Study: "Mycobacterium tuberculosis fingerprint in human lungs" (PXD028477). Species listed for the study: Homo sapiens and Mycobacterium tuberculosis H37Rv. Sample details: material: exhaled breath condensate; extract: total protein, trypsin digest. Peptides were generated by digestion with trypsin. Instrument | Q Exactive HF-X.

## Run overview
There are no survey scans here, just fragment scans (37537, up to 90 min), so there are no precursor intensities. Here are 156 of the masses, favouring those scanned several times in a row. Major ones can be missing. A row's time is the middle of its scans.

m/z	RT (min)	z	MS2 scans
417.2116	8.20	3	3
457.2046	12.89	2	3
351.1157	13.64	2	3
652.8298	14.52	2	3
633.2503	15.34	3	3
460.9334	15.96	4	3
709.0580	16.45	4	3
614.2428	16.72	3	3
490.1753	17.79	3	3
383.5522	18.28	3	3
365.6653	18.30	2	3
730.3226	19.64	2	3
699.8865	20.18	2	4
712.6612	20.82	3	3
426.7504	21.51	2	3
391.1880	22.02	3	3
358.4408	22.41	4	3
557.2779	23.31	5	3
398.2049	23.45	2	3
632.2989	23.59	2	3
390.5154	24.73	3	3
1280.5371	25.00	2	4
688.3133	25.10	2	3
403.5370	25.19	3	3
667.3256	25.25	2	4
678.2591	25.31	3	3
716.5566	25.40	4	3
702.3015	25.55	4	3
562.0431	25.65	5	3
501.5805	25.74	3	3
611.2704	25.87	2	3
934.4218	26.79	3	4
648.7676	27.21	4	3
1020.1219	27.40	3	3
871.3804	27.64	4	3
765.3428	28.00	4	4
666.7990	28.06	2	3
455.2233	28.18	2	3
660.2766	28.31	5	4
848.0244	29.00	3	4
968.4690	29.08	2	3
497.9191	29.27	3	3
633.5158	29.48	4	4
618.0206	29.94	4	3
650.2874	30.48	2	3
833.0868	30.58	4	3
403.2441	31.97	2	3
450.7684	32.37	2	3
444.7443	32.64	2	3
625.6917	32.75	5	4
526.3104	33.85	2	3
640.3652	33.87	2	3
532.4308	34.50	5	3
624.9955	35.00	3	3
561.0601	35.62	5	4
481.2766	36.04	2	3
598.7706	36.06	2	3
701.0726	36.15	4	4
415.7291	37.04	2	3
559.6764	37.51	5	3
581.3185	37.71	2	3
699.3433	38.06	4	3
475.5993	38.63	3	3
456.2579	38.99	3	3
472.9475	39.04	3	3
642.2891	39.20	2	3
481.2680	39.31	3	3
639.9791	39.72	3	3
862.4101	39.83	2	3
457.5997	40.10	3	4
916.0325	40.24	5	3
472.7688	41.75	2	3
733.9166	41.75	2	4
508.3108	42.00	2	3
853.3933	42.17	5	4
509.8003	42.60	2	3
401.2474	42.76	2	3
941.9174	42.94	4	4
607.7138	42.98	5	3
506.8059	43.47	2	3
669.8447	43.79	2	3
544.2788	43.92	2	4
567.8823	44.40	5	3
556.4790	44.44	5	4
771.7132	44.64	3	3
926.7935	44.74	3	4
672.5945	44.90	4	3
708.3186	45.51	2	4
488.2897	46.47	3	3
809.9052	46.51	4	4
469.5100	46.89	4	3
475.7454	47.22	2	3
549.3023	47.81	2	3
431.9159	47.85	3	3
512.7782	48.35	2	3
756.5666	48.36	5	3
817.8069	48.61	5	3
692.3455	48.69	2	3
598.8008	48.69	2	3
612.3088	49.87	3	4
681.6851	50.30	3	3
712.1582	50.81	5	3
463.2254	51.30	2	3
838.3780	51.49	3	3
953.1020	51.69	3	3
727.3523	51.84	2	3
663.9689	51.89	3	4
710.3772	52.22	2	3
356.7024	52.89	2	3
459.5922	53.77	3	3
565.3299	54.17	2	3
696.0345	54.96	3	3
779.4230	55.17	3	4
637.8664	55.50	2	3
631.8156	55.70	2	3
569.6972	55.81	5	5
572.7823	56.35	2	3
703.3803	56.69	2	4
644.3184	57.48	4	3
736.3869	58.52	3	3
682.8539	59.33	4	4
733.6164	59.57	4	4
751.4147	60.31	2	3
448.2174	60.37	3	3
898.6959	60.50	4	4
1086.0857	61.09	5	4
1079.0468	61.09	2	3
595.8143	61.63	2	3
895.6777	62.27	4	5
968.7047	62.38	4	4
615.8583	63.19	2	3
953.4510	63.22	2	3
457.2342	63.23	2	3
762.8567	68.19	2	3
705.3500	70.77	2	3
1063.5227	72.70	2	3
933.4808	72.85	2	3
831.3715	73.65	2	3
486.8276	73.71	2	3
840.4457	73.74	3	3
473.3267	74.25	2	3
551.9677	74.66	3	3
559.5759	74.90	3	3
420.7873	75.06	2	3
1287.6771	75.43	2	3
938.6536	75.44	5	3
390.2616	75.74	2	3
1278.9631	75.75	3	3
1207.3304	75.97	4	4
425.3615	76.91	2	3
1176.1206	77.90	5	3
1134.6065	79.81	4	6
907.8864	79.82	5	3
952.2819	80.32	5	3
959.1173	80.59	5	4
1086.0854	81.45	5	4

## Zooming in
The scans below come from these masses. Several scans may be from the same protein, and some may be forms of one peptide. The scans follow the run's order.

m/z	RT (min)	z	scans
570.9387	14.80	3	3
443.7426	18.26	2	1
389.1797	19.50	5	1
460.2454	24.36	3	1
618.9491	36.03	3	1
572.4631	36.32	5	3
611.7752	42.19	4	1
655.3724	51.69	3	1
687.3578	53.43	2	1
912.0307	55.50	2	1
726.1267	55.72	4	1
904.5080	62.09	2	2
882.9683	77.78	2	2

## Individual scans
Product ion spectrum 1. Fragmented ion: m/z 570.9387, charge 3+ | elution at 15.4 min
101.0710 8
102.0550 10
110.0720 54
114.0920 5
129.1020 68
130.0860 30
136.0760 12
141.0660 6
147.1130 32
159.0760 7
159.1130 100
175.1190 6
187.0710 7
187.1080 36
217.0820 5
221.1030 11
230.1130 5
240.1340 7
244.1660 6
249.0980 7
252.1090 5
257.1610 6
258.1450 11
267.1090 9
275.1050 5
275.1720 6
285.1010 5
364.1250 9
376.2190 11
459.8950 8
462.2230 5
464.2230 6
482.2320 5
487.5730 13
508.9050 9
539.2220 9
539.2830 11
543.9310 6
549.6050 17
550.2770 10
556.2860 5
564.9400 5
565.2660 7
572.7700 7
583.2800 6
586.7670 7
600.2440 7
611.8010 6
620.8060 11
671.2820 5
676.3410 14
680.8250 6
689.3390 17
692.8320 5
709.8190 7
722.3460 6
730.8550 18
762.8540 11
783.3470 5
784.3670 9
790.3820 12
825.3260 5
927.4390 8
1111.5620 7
Marked peaks:
147.11  y1 +K
275.17  y2 +Q
376.22  y3 +T
539.28  y4 +Y
676.34  y5 +H
790.38  y6 +N
927.44  y7 +H
464.22  y7 2+
1111.56  y9 +AL
556.29  y9 2+
620.81  y10 2+ +E
689.34  y11 2+ +H
459.90  y11 3+
762.85  y12 2+ +M[Oxidation]
508.91  y12 3+
187.11  b2 +SV
600.24  b5 +M[Oxidation]HE
671.28  b6 +A
784.37  b7 +L
586.77  b10 2+ +HNH
129.10  y1-H2O
130.09  y1-NH3
257.16  y2-H2O
258.15  y2-NH3
611.80  y10-H2O 2+
680.83  y11-NH3 2+
730.86  y12-CH4SO 2+
709.82  b12-H2O 2+
159.11  a2
549.61  precursor-CH4SO 3+
564.94  precursor-H2O 3+
565.27  precursor-NH3 3+
230.11  int(TQ)
249.10  int(HE-H2O)
252.11  int(HN)
267.11  int(HE)
285.10  int(M[Oxidation]H)
101.07  imm(Q)
102.06  imm(E)
110.07  imm(H)
136.08  imm(Y)
Possible sequences:
- SVM[Oxidation]HEALHNHYTQK [0.99]

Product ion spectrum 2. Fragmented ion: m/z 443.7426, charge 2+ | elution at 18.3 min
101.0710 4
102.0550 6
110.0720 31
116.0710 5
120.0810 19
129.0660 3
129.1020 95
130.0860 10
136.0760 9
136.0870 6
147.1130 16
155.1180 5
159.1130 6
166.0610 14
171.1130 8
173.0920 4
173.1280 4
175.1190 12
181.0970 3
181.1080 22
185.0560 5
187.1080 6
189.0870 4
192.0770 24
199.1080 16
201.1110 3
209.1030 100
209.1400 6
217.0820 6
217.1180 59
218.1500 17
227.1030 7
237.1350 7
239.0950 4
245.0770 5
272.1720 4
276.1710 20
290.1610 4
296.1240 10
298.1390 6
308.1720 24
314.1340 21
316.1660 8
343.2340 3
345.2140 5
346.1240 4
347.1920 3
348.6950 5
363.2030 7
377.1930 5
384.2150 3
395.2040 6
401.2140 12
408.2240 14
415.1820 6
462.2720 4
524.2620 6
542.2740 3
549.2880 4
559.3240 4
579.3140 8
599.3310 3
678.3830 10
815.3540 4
Marked peaks:
217.12  y2 +PT
345.21  y3 +K
579.31  y5 +SF
290.16  y5 2+
678.38  y6 +V
408.22  y7 2+ +H
209.10  b2 +AH
308.17  b3 +V
395.20  b4 +S
542.27  b5 +F
384.22  b7 2+ +KP
102.06  y1-H2O
199.11  y2-H2O
377.19  b4-H2O
524.26  b5-H2O
181.11  a2
159.11  int(VS-CO)
187.11  int(VS)
209.14  int(HV-CO)
237.14  int(HV)
276.17  int(FK)
363.20  int(SFK)
462.27  int(VSFK)
110.07  imm(H)
120.08  imm(F)
Possible sequences:
- AHVSFKPT [0.99]

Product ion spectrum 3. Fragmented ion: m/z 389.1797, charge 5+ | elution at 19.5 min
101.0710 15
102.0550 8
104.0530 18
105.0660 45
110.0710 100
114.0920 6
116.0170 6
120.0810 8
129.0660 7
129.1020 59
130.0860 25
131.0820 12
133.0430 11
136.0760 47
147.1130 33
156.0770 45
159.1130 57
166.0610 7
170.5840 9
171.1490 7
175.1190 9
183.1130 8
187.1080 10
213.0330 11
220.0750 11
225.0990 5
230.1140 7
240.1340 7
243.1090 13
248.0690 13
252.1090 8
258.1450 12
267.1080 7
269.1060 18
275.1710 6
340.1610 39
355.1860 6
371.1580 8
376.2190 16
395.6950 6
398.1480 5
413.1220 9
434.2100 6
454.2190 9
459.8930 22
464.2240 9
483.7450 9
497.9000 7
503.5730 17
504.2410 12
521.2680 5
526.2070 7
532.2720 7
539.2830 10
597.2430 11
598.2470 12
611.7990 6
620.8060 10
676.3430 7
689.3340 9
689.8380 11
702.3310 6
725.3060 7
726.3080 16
Relative to scan 1, the neutral mass is about 231.07 Da heavier. The peaks in common include that scan's y2, y3, y4, y5, y7 2+, y10 2+, y11 2+ and y11 3+.
Marked peaks:
147.11  y1 +K
275.17  y2 +Q
376.22  y3 +T
539.28  y4 +Y
676.34  y5 +H
395.70  y6 2+ +N
464.22  y7 2+ +H
620.81  y10 2+ +EAL
689.33  y11 2+ +H
459.89  y11 3+
503.57  y12 3+ +M
248.07  b2 +SC[Carbamidomethyl]
129.10  y1-H2O
130.09  y1-NH3
258.15  y2-NH3
521.27  y4-H2O
611.80  y10-H2O 2+
220.08  a2
398.15  int(MHE)
101.07  imm(Q)
102.06  imm(E)
104.05  imm(M)
110.07  imm(H)
133.04  imm(C(cam))
136.08  imm(Y)
689.84  y11 2+ 13C
Possible sequences:
- SC[Carbamidomethyl]SVMHEALHNHYTQK [0.99]

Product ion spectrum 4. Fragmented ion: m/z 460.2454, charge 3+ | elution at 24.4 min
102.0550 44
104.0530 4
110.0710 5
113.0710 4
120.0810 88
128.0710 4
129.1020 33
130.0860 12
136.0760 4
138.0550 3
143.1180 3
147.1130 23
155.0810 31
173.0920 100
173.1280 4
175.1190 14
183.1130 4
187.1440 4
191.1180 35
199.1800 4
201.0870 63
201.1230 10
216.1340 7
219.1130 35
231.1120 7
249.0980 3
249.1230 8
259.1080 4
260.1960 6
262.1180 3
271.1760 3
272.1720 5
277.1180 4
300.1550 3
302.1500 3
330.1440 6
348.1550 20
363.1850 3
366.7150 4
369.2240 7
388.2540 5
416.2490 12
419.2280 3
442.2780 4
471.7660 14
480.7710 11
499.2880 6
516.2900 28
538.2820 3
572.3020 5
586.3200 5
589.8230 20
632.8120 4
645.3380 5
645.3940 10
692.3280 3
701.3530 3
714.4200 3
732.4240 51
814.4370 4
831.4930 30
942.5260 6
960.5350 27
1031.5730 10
Marked peaks: no assignments
Possible sequences: not identified

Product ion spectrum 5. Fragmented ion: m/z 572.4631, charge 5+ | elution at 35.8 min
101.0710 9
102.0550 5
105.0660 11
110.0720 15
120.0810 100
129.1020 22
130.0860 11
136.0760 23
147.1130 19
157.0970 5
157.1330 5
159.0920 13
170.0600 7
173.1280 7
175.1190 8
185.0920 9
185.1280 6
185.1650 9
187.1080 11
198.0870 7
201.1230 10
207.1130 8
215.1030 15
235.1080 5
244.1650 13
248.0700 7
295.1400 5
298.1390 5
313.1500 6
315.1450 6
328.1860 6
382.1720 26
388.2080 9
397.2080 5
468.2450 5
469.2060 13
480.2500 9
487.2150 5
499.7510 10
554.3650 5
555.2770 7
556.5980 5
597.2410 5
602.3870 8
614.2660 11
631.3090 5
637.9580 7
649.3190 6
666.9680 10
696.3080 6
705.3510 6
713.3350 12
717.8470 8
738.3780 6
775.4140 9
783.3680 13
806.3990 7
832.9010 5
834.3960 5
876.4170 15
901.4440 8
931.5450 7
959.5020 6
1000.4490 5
Marked peaks:
147.11  y1 +K
649.32  y10 2+
717.85  y11 2+ +H
783.37  y12 2+ +M
832.90  y13 2+ +V
876.42  y14 2+ +S
637.96  y15 3+ +C[Carbamidomethyl]
666.97  y16 3+ +S
315.15  b2 +WQ
614.27  b5 +QGN
713.34  b6 +V
129.10  y1-H2O
130.09  y1-NH3
597.24  b5-NH3
696.31  b6-NH3
157.13  int(AL-CO)
185.13  int(AL)
187.11  int(SV)
207.11  int(FS-CO)
235.11  int(FS)
248.07  int(SC[Carbamidomethyl])
101.07  imm(Q)
102.06  imm(E)
110.07  imm(H)
120.08  imm(F)
136.08  imm(Y)
159.09  imm(W)
Possible sequences:
- WQQGNVFSC[Carbamidomethyl]SVMHEALH[Carbamidomethyl]NHYTQK [0.30]
- WQQGNVFSC[Carbamidomethyl]SVMHEALHNH[Carbamidomethyl]YTQK [0.30]
- WQQGNVFSC[Carbamidomethyl]SVMHE[Carbamidomethyl]ALHNHYTQK [0.05]
- WQQGNVFSC[Carbamidomethyl]SVMH[Carbamidomethyl]EALHNHYTQK [0.05]
- anything else [0.30]
Same sequence; the site is what is uncertain.

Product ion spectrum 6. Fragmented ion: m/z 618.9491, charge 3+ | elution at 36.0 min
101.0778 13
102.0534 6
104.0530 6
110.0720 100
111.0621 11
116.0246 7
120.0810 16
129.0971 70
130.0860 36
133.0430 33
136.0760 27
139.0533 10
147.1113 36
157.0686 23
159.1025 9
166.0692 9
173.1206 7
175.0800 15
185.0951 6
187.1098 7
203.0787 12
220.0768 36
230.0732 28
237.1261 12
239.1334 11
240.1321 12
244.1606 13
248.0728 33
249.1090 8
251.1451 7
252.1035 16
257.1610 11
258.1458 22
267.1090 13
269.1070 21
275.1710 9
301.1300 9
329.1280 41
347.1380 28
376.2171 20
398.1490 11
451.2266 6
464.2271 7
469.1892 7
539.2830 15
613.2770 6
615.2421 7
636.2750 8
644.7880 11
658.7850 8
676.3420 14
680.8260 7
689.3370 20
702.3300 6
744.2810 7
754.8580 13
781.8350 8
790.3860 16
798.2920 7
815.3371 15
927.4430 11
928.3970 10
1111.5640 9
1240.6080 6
Relative to scan 3, the neutral mass is about 87.04 Da lighter. Shared peaks include scan 3's y1, y2, y3, y4, y5, y7 2+ and y11 2+.
Marked peaks:
147.11  y1 +K
275.17  y2 +Q
376.22  y3 +T
539.28  y4 +Y
676.34  y5 +H
790.39  y6 +N
927.44  y7 +H
464.23  y7 2+
1111.56  y9 +AL
1240.61  y10 +E
689.34  y11 2+ +H
754.86  y12 2+ +M
248.07  b2 +C[Carbamidomethyl]S
347.14  b3 +V
615.24  b5 +MH
744.28  b6 +E
928.40  b8 +AL
658.79  b11 2+ +HNH
130.09  y1-NH3
257.16  y2-H2O
258.15  y2-NH3
680.83  y11-NH3 2+
329.13  b3-H2O
781.84  b13-H2O 2+
133.04  a1
220.08  a2
613.28  precursor-NH3 3+
187.11  int(SV)
267.11  int(HE)
269.11  int(MH)
301.13  int(HY)
398.15  int(MHE)
451.23  int(HEAL)
469.19  int(MHEA)
104.05  imm(M)
110.07  imm(H)
136.08  imm(Y)
Possible sequences:
- C[Carbamidomethyl]SVMHEALHNHYTQK [0.99]

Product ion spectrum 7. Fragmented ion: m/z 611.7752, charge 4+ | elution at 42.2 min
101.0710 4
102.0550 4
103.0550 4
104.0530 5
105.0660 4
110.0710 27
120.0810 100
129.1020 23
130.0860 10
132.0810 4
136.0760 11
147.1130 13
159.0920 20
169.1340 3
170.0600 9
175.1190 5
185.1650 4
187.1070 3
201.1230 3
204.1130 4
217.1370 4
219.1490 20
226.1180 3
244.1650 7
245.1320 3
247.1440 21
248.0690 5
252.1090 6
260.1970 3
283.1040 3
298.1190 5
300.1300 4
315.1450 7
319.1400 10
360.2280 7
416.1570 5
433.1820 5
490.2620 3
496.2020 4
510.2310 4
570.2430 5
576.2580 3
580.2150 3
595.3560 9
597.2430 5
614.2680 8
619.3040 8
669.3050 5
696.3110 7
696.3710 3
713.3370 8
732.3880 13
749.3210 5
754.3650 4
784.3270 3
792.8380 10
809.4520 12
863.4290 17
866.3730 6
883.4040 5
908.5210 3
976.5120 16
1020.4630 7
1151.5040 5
Marked peaks:
319.14  y2 +HY
433.18  y3 +N
570.24  y4 +H
754.37  y6 +AL
883.40  y7 +E
1020.46  y8 +H
1151.50  y9 +M
576.26  y9 2+
669.31  y11 2+ +SV
749.32  y12 2+ +C[Carbamidomethyl]
792.84  y13 2+ +S
866.37  y14 2+ +F
315.15  b2 +WQ
614.27  b5 +QGN
713.34  b6 +V
416.16  y3-NH3
784.33  y13-NH3 2+
298.12  b2-NH3
597.24  b5-NH3
696.31  b6-NH3
187.11  int(SV)
219.15  int(VF-CO)
247.14  int(VF)
248.07  int(SC[Carbamidomethyl])
252.11  int(HN)
300.13  int(QGN)
101.07  imm(Q)
102.06  imm(E)
104.05  imm(M)
110.07  imm(H)
120.08  imm(F)
136.08  imm(Y)
159.09  imm(W)
Possible sequences:
- WQQGNVFSC[Carbamidomethyl]SVMHEALHNHY [0.99]

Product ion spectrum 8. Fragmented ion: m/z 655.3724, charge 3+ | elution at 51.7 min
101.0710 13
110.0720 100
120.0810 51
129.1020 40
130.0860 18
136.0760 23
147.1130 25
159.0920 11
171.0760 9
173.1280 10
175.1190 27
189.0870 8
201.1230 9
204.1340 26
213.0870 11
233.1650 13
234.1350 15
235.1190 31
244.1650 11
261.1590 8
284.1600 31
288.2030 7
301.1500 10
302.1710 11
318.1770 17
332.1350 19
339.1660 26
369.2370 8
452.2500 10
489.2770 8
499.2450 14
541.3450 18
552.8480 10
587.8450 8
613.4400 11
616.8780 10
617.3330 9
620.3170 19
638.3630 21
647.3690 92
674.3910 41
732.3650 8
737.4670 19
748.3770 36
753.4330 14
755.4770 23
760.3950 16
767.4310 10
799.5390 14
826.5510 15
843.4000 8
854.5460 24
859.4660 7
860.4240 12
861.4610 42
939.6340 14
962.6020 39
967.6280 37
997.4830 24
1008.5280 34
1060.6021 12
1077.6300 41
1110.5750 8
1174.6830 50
Marked peaks:
147.11  y1 +K
204.13  y2 +G
318.18  y3 +N
732.37  y6 +DWL
860.42  y7 +Q
997.48  y8 +H
499.25  y8 2+
1110.58  y9 +L
541.35  b5
755.48  b7 +LT
854.55  b8 +V
967.63  b9 +L
552.85  b10 2+ +H
616.88  b11 2+ +Q
674.39  b12 2+ +D
767.43  b13 2+ +W
129.10  y1-H2O
130.09  y1-NH3
301.15  y3-NH3
843.40  y7-NH3
120.08  b2-NH3 2+
737.47  b7-H2O
369.24  b7-H2O 2+
826.55  a8
939.63  a9
101.07  imm(Q)
110.07  imm(H)
159.09  imm(W)
Possible sequences:
- RVVSVLTVLHQDWLNGK [0.99]

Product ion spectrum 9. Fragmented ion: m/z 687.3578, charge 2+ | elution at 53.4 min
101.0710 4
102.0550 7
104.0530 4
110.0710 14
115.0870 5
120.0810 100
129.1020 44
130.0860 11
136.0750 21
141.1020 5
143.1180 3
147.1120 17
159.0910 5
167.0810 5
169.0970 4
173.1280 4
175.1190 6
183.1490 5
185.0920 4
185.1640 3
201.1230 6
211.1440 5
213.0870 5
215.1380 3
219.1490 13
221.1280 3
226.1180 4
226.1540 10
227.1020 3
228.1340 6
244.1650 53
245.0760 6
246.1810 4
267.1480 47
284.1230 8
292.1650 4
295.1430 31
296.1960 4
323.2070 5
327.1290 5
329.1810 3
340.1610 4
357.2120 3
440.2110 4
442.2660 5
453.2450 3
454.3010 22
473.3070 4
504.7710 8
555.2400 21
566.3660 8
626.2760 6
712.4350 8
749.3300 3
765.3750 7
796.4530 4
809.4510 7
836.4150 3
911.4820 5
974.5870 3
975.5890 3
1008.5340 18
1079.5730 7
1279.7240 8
Marked peaks:
147.11  y1 +K
244.17  y2 +P
454.30  y4 +PI
796.45  y7 +NLD
911.48  y8 +D
1008.53  y9 +P
504.77  y9 2+
1079.57  y10 +A
295.14  b2 +FF
129.10  y1-H2O
130.09  y1-NH3
226.15  y2-H2O
267.15  a2
141.10  int(AP-CO)
169.10  int(AP)
183.15  int(PI-CO)
185.09  int(PD-CO)
211.14  int(PI)
213.09  int(PD)
228.13  int(NL)
284.12  int(APD)
327.13  int(PDN)
440.21  int(PDNL)
555.24  int(PDNLD)
120.08  imm(F)
Possible sequences:
- FFAPDNLDPIPK [0.99]

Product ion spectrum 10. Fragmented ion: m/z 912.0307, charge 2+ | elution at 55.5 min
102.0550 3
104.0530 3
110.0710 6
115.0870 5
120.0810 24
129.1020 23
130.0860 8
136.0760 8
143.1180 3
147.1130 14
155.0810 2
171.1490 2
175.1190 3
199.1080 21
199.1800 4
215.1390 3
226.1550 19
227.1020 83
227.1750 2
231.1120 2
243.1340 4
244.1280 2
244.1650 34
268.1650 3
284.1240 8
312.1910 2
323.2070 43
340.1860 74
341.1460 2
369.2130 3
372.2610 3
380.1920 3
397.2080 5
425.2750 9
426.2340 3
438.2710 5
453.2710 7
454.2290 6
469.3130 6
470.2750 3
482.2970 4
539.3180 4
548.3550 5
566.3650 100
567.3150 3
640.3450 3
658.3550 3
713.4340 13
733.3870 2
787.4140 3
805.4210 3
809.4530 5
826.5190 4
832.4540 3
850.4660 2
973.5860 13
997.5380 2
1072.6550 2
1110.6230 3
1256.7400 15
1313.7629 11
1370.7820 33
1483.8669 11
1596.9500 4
Marked peaks:
147.11  y1 +K
244.17  y2 +P
372.26  y3 +K
469.31  y4 +P
566.37  y5 +P
713.43  y6 +F
826.52  y7 +L
973.59  y8 +F
1072.66  y9 +V
1256.74  y11 +PS
1313.76  y12 +G
1370.78  y13 +G
1483.87  y14 +L
1596.95  y15 +L
227.10  b2 +PE
340.19  b3 +L
453.27  b4 +L
567.32  b6 +GG
850.47  b9 +PSV
997.54  b10 +F
1110.62  b11 +L
129.10  y1-H2O
130.09  y1-NH3
226.16  y2-H2O
733.39  b8-H2O
832.45  b9-H2O
199.11  a2
312.19  a3
425.28  a4
539.32  a6
155.08  int(GP)
199.18  int(LL-CO)
215.14  int(EL-CO)
227.18  int(LL)
243.13  int(EL)
323.21  int(PPK)
470.28  int(FPPK)
102.06  imm(E)
120.08  imm(F)
Possible sequences:
- PELLGGPSVFLFPPKPK [0.50]
- PELLGGPSVFIFPPKPK [0.50]
Leucine and isoleucine cannot be told apart here.

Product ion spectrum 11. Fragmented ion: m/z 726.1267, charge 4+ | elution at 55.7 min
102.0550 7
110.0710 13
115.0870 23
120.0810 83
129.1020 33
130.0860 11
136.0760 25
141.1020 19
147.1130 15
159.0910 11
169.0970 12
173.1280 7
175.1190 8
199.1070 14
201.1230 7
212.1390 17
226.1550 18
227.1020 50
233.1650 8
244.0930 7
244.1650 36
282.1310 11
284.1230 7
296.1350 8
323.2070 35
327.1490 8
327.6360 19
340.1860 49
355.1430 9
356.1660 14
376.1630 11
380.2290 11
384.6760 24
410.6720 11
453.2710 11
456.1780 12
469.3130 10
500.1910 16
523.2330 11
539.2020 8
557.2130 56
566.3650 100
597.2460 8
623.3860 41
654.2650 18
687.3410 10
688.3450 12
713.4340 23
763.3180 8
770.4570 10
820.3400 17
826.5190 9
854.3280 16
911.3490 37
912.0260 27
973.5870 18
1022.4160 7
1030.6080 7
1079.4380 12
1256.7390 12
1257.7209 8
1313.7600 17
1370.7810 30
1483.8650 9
Marked peaks:
147.11  y1 +K
244.17  y2 +P
469.31  y4 +PK
566.37  y5 +P
713.43  y6 +F
826.52  y7 +L
973.59  y8 +F
1256.74  y11 +PSV
1313.76  y12 +G
1370.78  y13 +G
1483.87  y14 +L
912.03  y17 2+ +PEL
296.14  b2 +TH[Carbamidomethyl]
557.21  b4 +TC[Carbamidomethyl]
654.27  b5 +P
327.64  b5 2+
376.16  b6 2+ +P
911.35  b7 +C[Carbamidomethyl]
456.18  b7 2+
1079.44  b9 +PA
129.10  y1-H2O
130.09  y1-NH3
226.16  y2-H2O
539.20  b4-H2O
141.10  int(PA-CO)
169.10  int(PA)
199.11  int(PE-CO)
227.10  int(PE)
323.21  int(PPK)
340.19  int(PEL)
355.14  int(C[Carbamidomethyl]PP)
453.27  int(PELL)
523.23  int(PPC[Carbamidomethyl]PA)
102.06  imm(E)
110.07  imm(H)
120.08  imm(F)
Possible sequences:
- TH[Carbamidomethyl]TC[Carbamidomethyl]PPC[Carbamidomethyl]PAPELLGGPSVFLFPPKPK [0.40]
- [Carbamidomethyl]-THTC[Carbamidomethyl]PPC[Carbamidomethyl]PAPELLGGPSVFLFPPKPK [0.35]
- anything else [0.25]
Same sequence; the site is what is uncertain.

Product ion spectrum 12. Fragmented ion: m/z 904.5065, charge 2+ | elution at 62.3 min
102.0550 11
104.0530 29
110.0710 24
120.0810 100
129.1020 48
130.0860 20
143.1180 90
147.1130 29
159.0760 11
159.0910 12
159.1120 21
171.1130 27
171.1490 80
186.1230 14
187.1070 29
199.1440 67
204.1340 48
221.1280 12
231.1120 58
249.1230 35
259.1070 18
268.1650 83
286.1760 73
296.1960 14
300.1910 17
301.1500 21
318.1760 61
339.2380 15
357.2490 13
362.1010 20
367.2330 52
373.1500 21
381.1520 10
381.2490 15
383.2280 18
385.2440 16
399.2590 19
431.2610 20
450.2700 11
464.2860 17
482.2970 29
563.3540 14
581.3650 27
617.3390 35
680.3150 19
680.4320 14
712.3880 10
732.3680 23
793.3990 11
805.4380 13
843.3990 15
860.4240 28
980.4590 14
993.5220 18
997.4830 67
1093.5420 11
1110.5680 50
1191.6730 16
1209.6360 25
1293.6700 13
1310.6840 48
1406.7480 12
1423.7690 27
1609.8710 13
Relative to scan 8, the neutral mass is about 156.10 Da lighter. The peaks in common include that scan's y1, y2, y3, y6, y7, y8 and y9. Shifted by that mass: scan 8's b5 to 385.24 (b4 here).
Marked peaks:
147.11  y1 +K
204.13  y2 +G
318.18  y3 +N
431.26  y4 +L
617.34  y5 +W
732.37  y6 +D
860.42  y7 +Q
997.48  y8 +H
1110.57  y9 +L
1209.64  y10 +V
1310.68  y11 +T
1423.77  y12 +L
712.39  y12 2+
1609.87  y14 +SV
805.44  y14 2+
199.14  b2 +VV
286.18  b3 +S
385.24  b4 +V
1191.67  b11
129.10  y1-H2O
130.09  y1-NH3
186.12  y2-H2O
187.11  y2-NH3
301.15  y3-NH3
843.40  y7-NH3
980.46  y8-NH3
1093.54  y9-NH3
1406.75  y12-NH3
268.17  b3-H2O
367.23  b4-H2O
581.37  b6-H2O
680.43  b7-H2O
171.15  a2
357.25  a4
300.19  int(SVL)
381.15  int(HQD)
399.26  int(VSVL)
110.07  imm(H)
159.09  imm(W)
Possible sequences:
- VVSVLTVLHQDWLNGK [0.99]

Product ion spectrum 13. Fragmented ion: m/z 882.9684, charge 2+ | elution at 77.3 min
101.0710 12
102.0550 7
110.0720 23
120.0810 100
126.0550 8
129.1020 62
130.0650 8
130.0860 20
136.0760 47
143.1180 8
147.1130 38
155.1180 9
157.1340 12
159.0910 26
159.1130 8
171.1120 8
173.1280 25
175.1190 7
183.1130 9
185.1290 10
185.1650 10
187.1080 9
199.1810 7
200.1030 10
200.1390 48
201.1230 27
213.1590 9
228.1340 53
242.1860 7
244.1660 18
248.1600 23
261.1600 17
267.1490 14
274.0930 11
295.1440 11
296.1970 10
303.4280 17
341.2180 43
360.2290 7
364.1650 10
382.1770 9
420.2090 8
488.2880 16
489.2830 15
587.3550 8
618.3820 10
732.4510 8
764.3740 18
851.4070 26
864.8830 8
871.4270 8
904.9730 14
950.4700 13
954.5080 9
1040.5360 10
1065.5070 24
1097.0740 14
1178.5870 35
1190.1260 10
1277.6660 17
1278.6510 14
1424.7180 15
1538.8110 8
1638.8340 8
Marked peaks:
147.11  y1 +K
489.28  y4 +WGV
764.37  y7 +GSM
851.41  y8 +S
950.47  y9 +V
1065.51  y10 +D
1178.59  y11 +I
1277.67  y12 +V
1424.72  y13 +F
228.13  b2 +NI
341.22  b3 +L
488.29  b4 +F
587.36  b5 +V
129.10  y1-H2O
130.09  y1-NH3
200.14  a2
159.11  int(VS-CO)
185.17  int(VI-CO)
187.11  int(VS)
213.16  int(VI)
261.16  int(LF)
360.23  int(LFV)
120.08  imm(F)
159.09  imm(W)
Possible sequences:
- NILFVIDVSGSMWGVK [0.99]

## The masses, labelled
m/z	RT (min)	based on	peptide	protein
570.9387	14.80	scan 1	SVM[Oxidation]HEALHNHYTQK	Immunoglobulin gamma-1 heavy chain (P0DOX5) (or a close relative)
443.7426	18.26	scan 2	AHVSFKPT	ITIH2
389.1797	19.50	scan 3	SC[Carbamidomethyl]SVMHEALHNHYTQK	Immunoglobulin gamma-1 heavy chain (P0DOX5) (or a close relative)
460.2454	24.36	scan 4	unlabelled	-
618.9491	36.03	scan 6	C[Carbamidomethyl]SVMHEALHNHYTQK	Immunoglobulin gamma-1 heavy chain (P0DOX5) (or a close relative)
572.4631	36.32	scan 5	WQQGNVFSC[Carbamidomethyl]SVMHEALH[Carbamidomethyl]NHYTQK (only a guess)	Immunoglobulin gamma-1 heavy chain (P0DOX5) (or a close relative), if the peptide is right
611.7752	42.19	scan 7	WQQGNVFSC[Carbamidomethyl]SVMHEALHNHY	Immunoglobulin gamma-1 heavy chain (P0DOX5) (or a close relative)
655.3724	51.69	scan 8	RVVSVLTVLHQDWLNGK	Immunoglobulin gamma-1 heavy chain (P0DOX5) (or a close relative)
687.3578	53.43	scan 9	FFAPDNLDPIPK	ITIH2
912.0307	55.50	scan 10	PELLGGPSVFLFPPKPK (I or L uncertain)	Immunoglobulin gamma-1 heavy chain (P0DOX5) (or a close relative)
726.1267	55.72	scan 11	TH[Carbamidomethyl]TC[Carbamidomethyl]PPC[Carbamidomethyl]PAPELLGGPSVFLFPPKPK (only a guess)	Immunoglobulin gamma-1 heavy chain (P0DOX5) (or a close relative), if the peptide is right
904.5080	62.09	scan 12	VVSVLTVLHQDWLNGK	Immunoglobulin gamma-1 heavy chain (P0DOX5) (or a close relative)
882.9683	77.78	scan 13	NILFVIDVSGSMWGVK	ITIH2

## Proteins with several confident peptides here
- Scans 1, 3, 6, 7, 8, 10 and 12: 7 peptides of Immunoglobulin gamma-1 heavy chain (P0DOX5). These scans cover residues 234-250, 303-319 and 419-441 of its 449 residues. Each could also come from a close relative. Scans 5 and 11 may belong here too.
- Scans 2, 9 and 13: 3 peptides of Inter-alpha-trypsin inhibitor heavy chain H2 (ITIH2, P19823). These scans cover residues 247-254 and 298-325 of its 946 residues.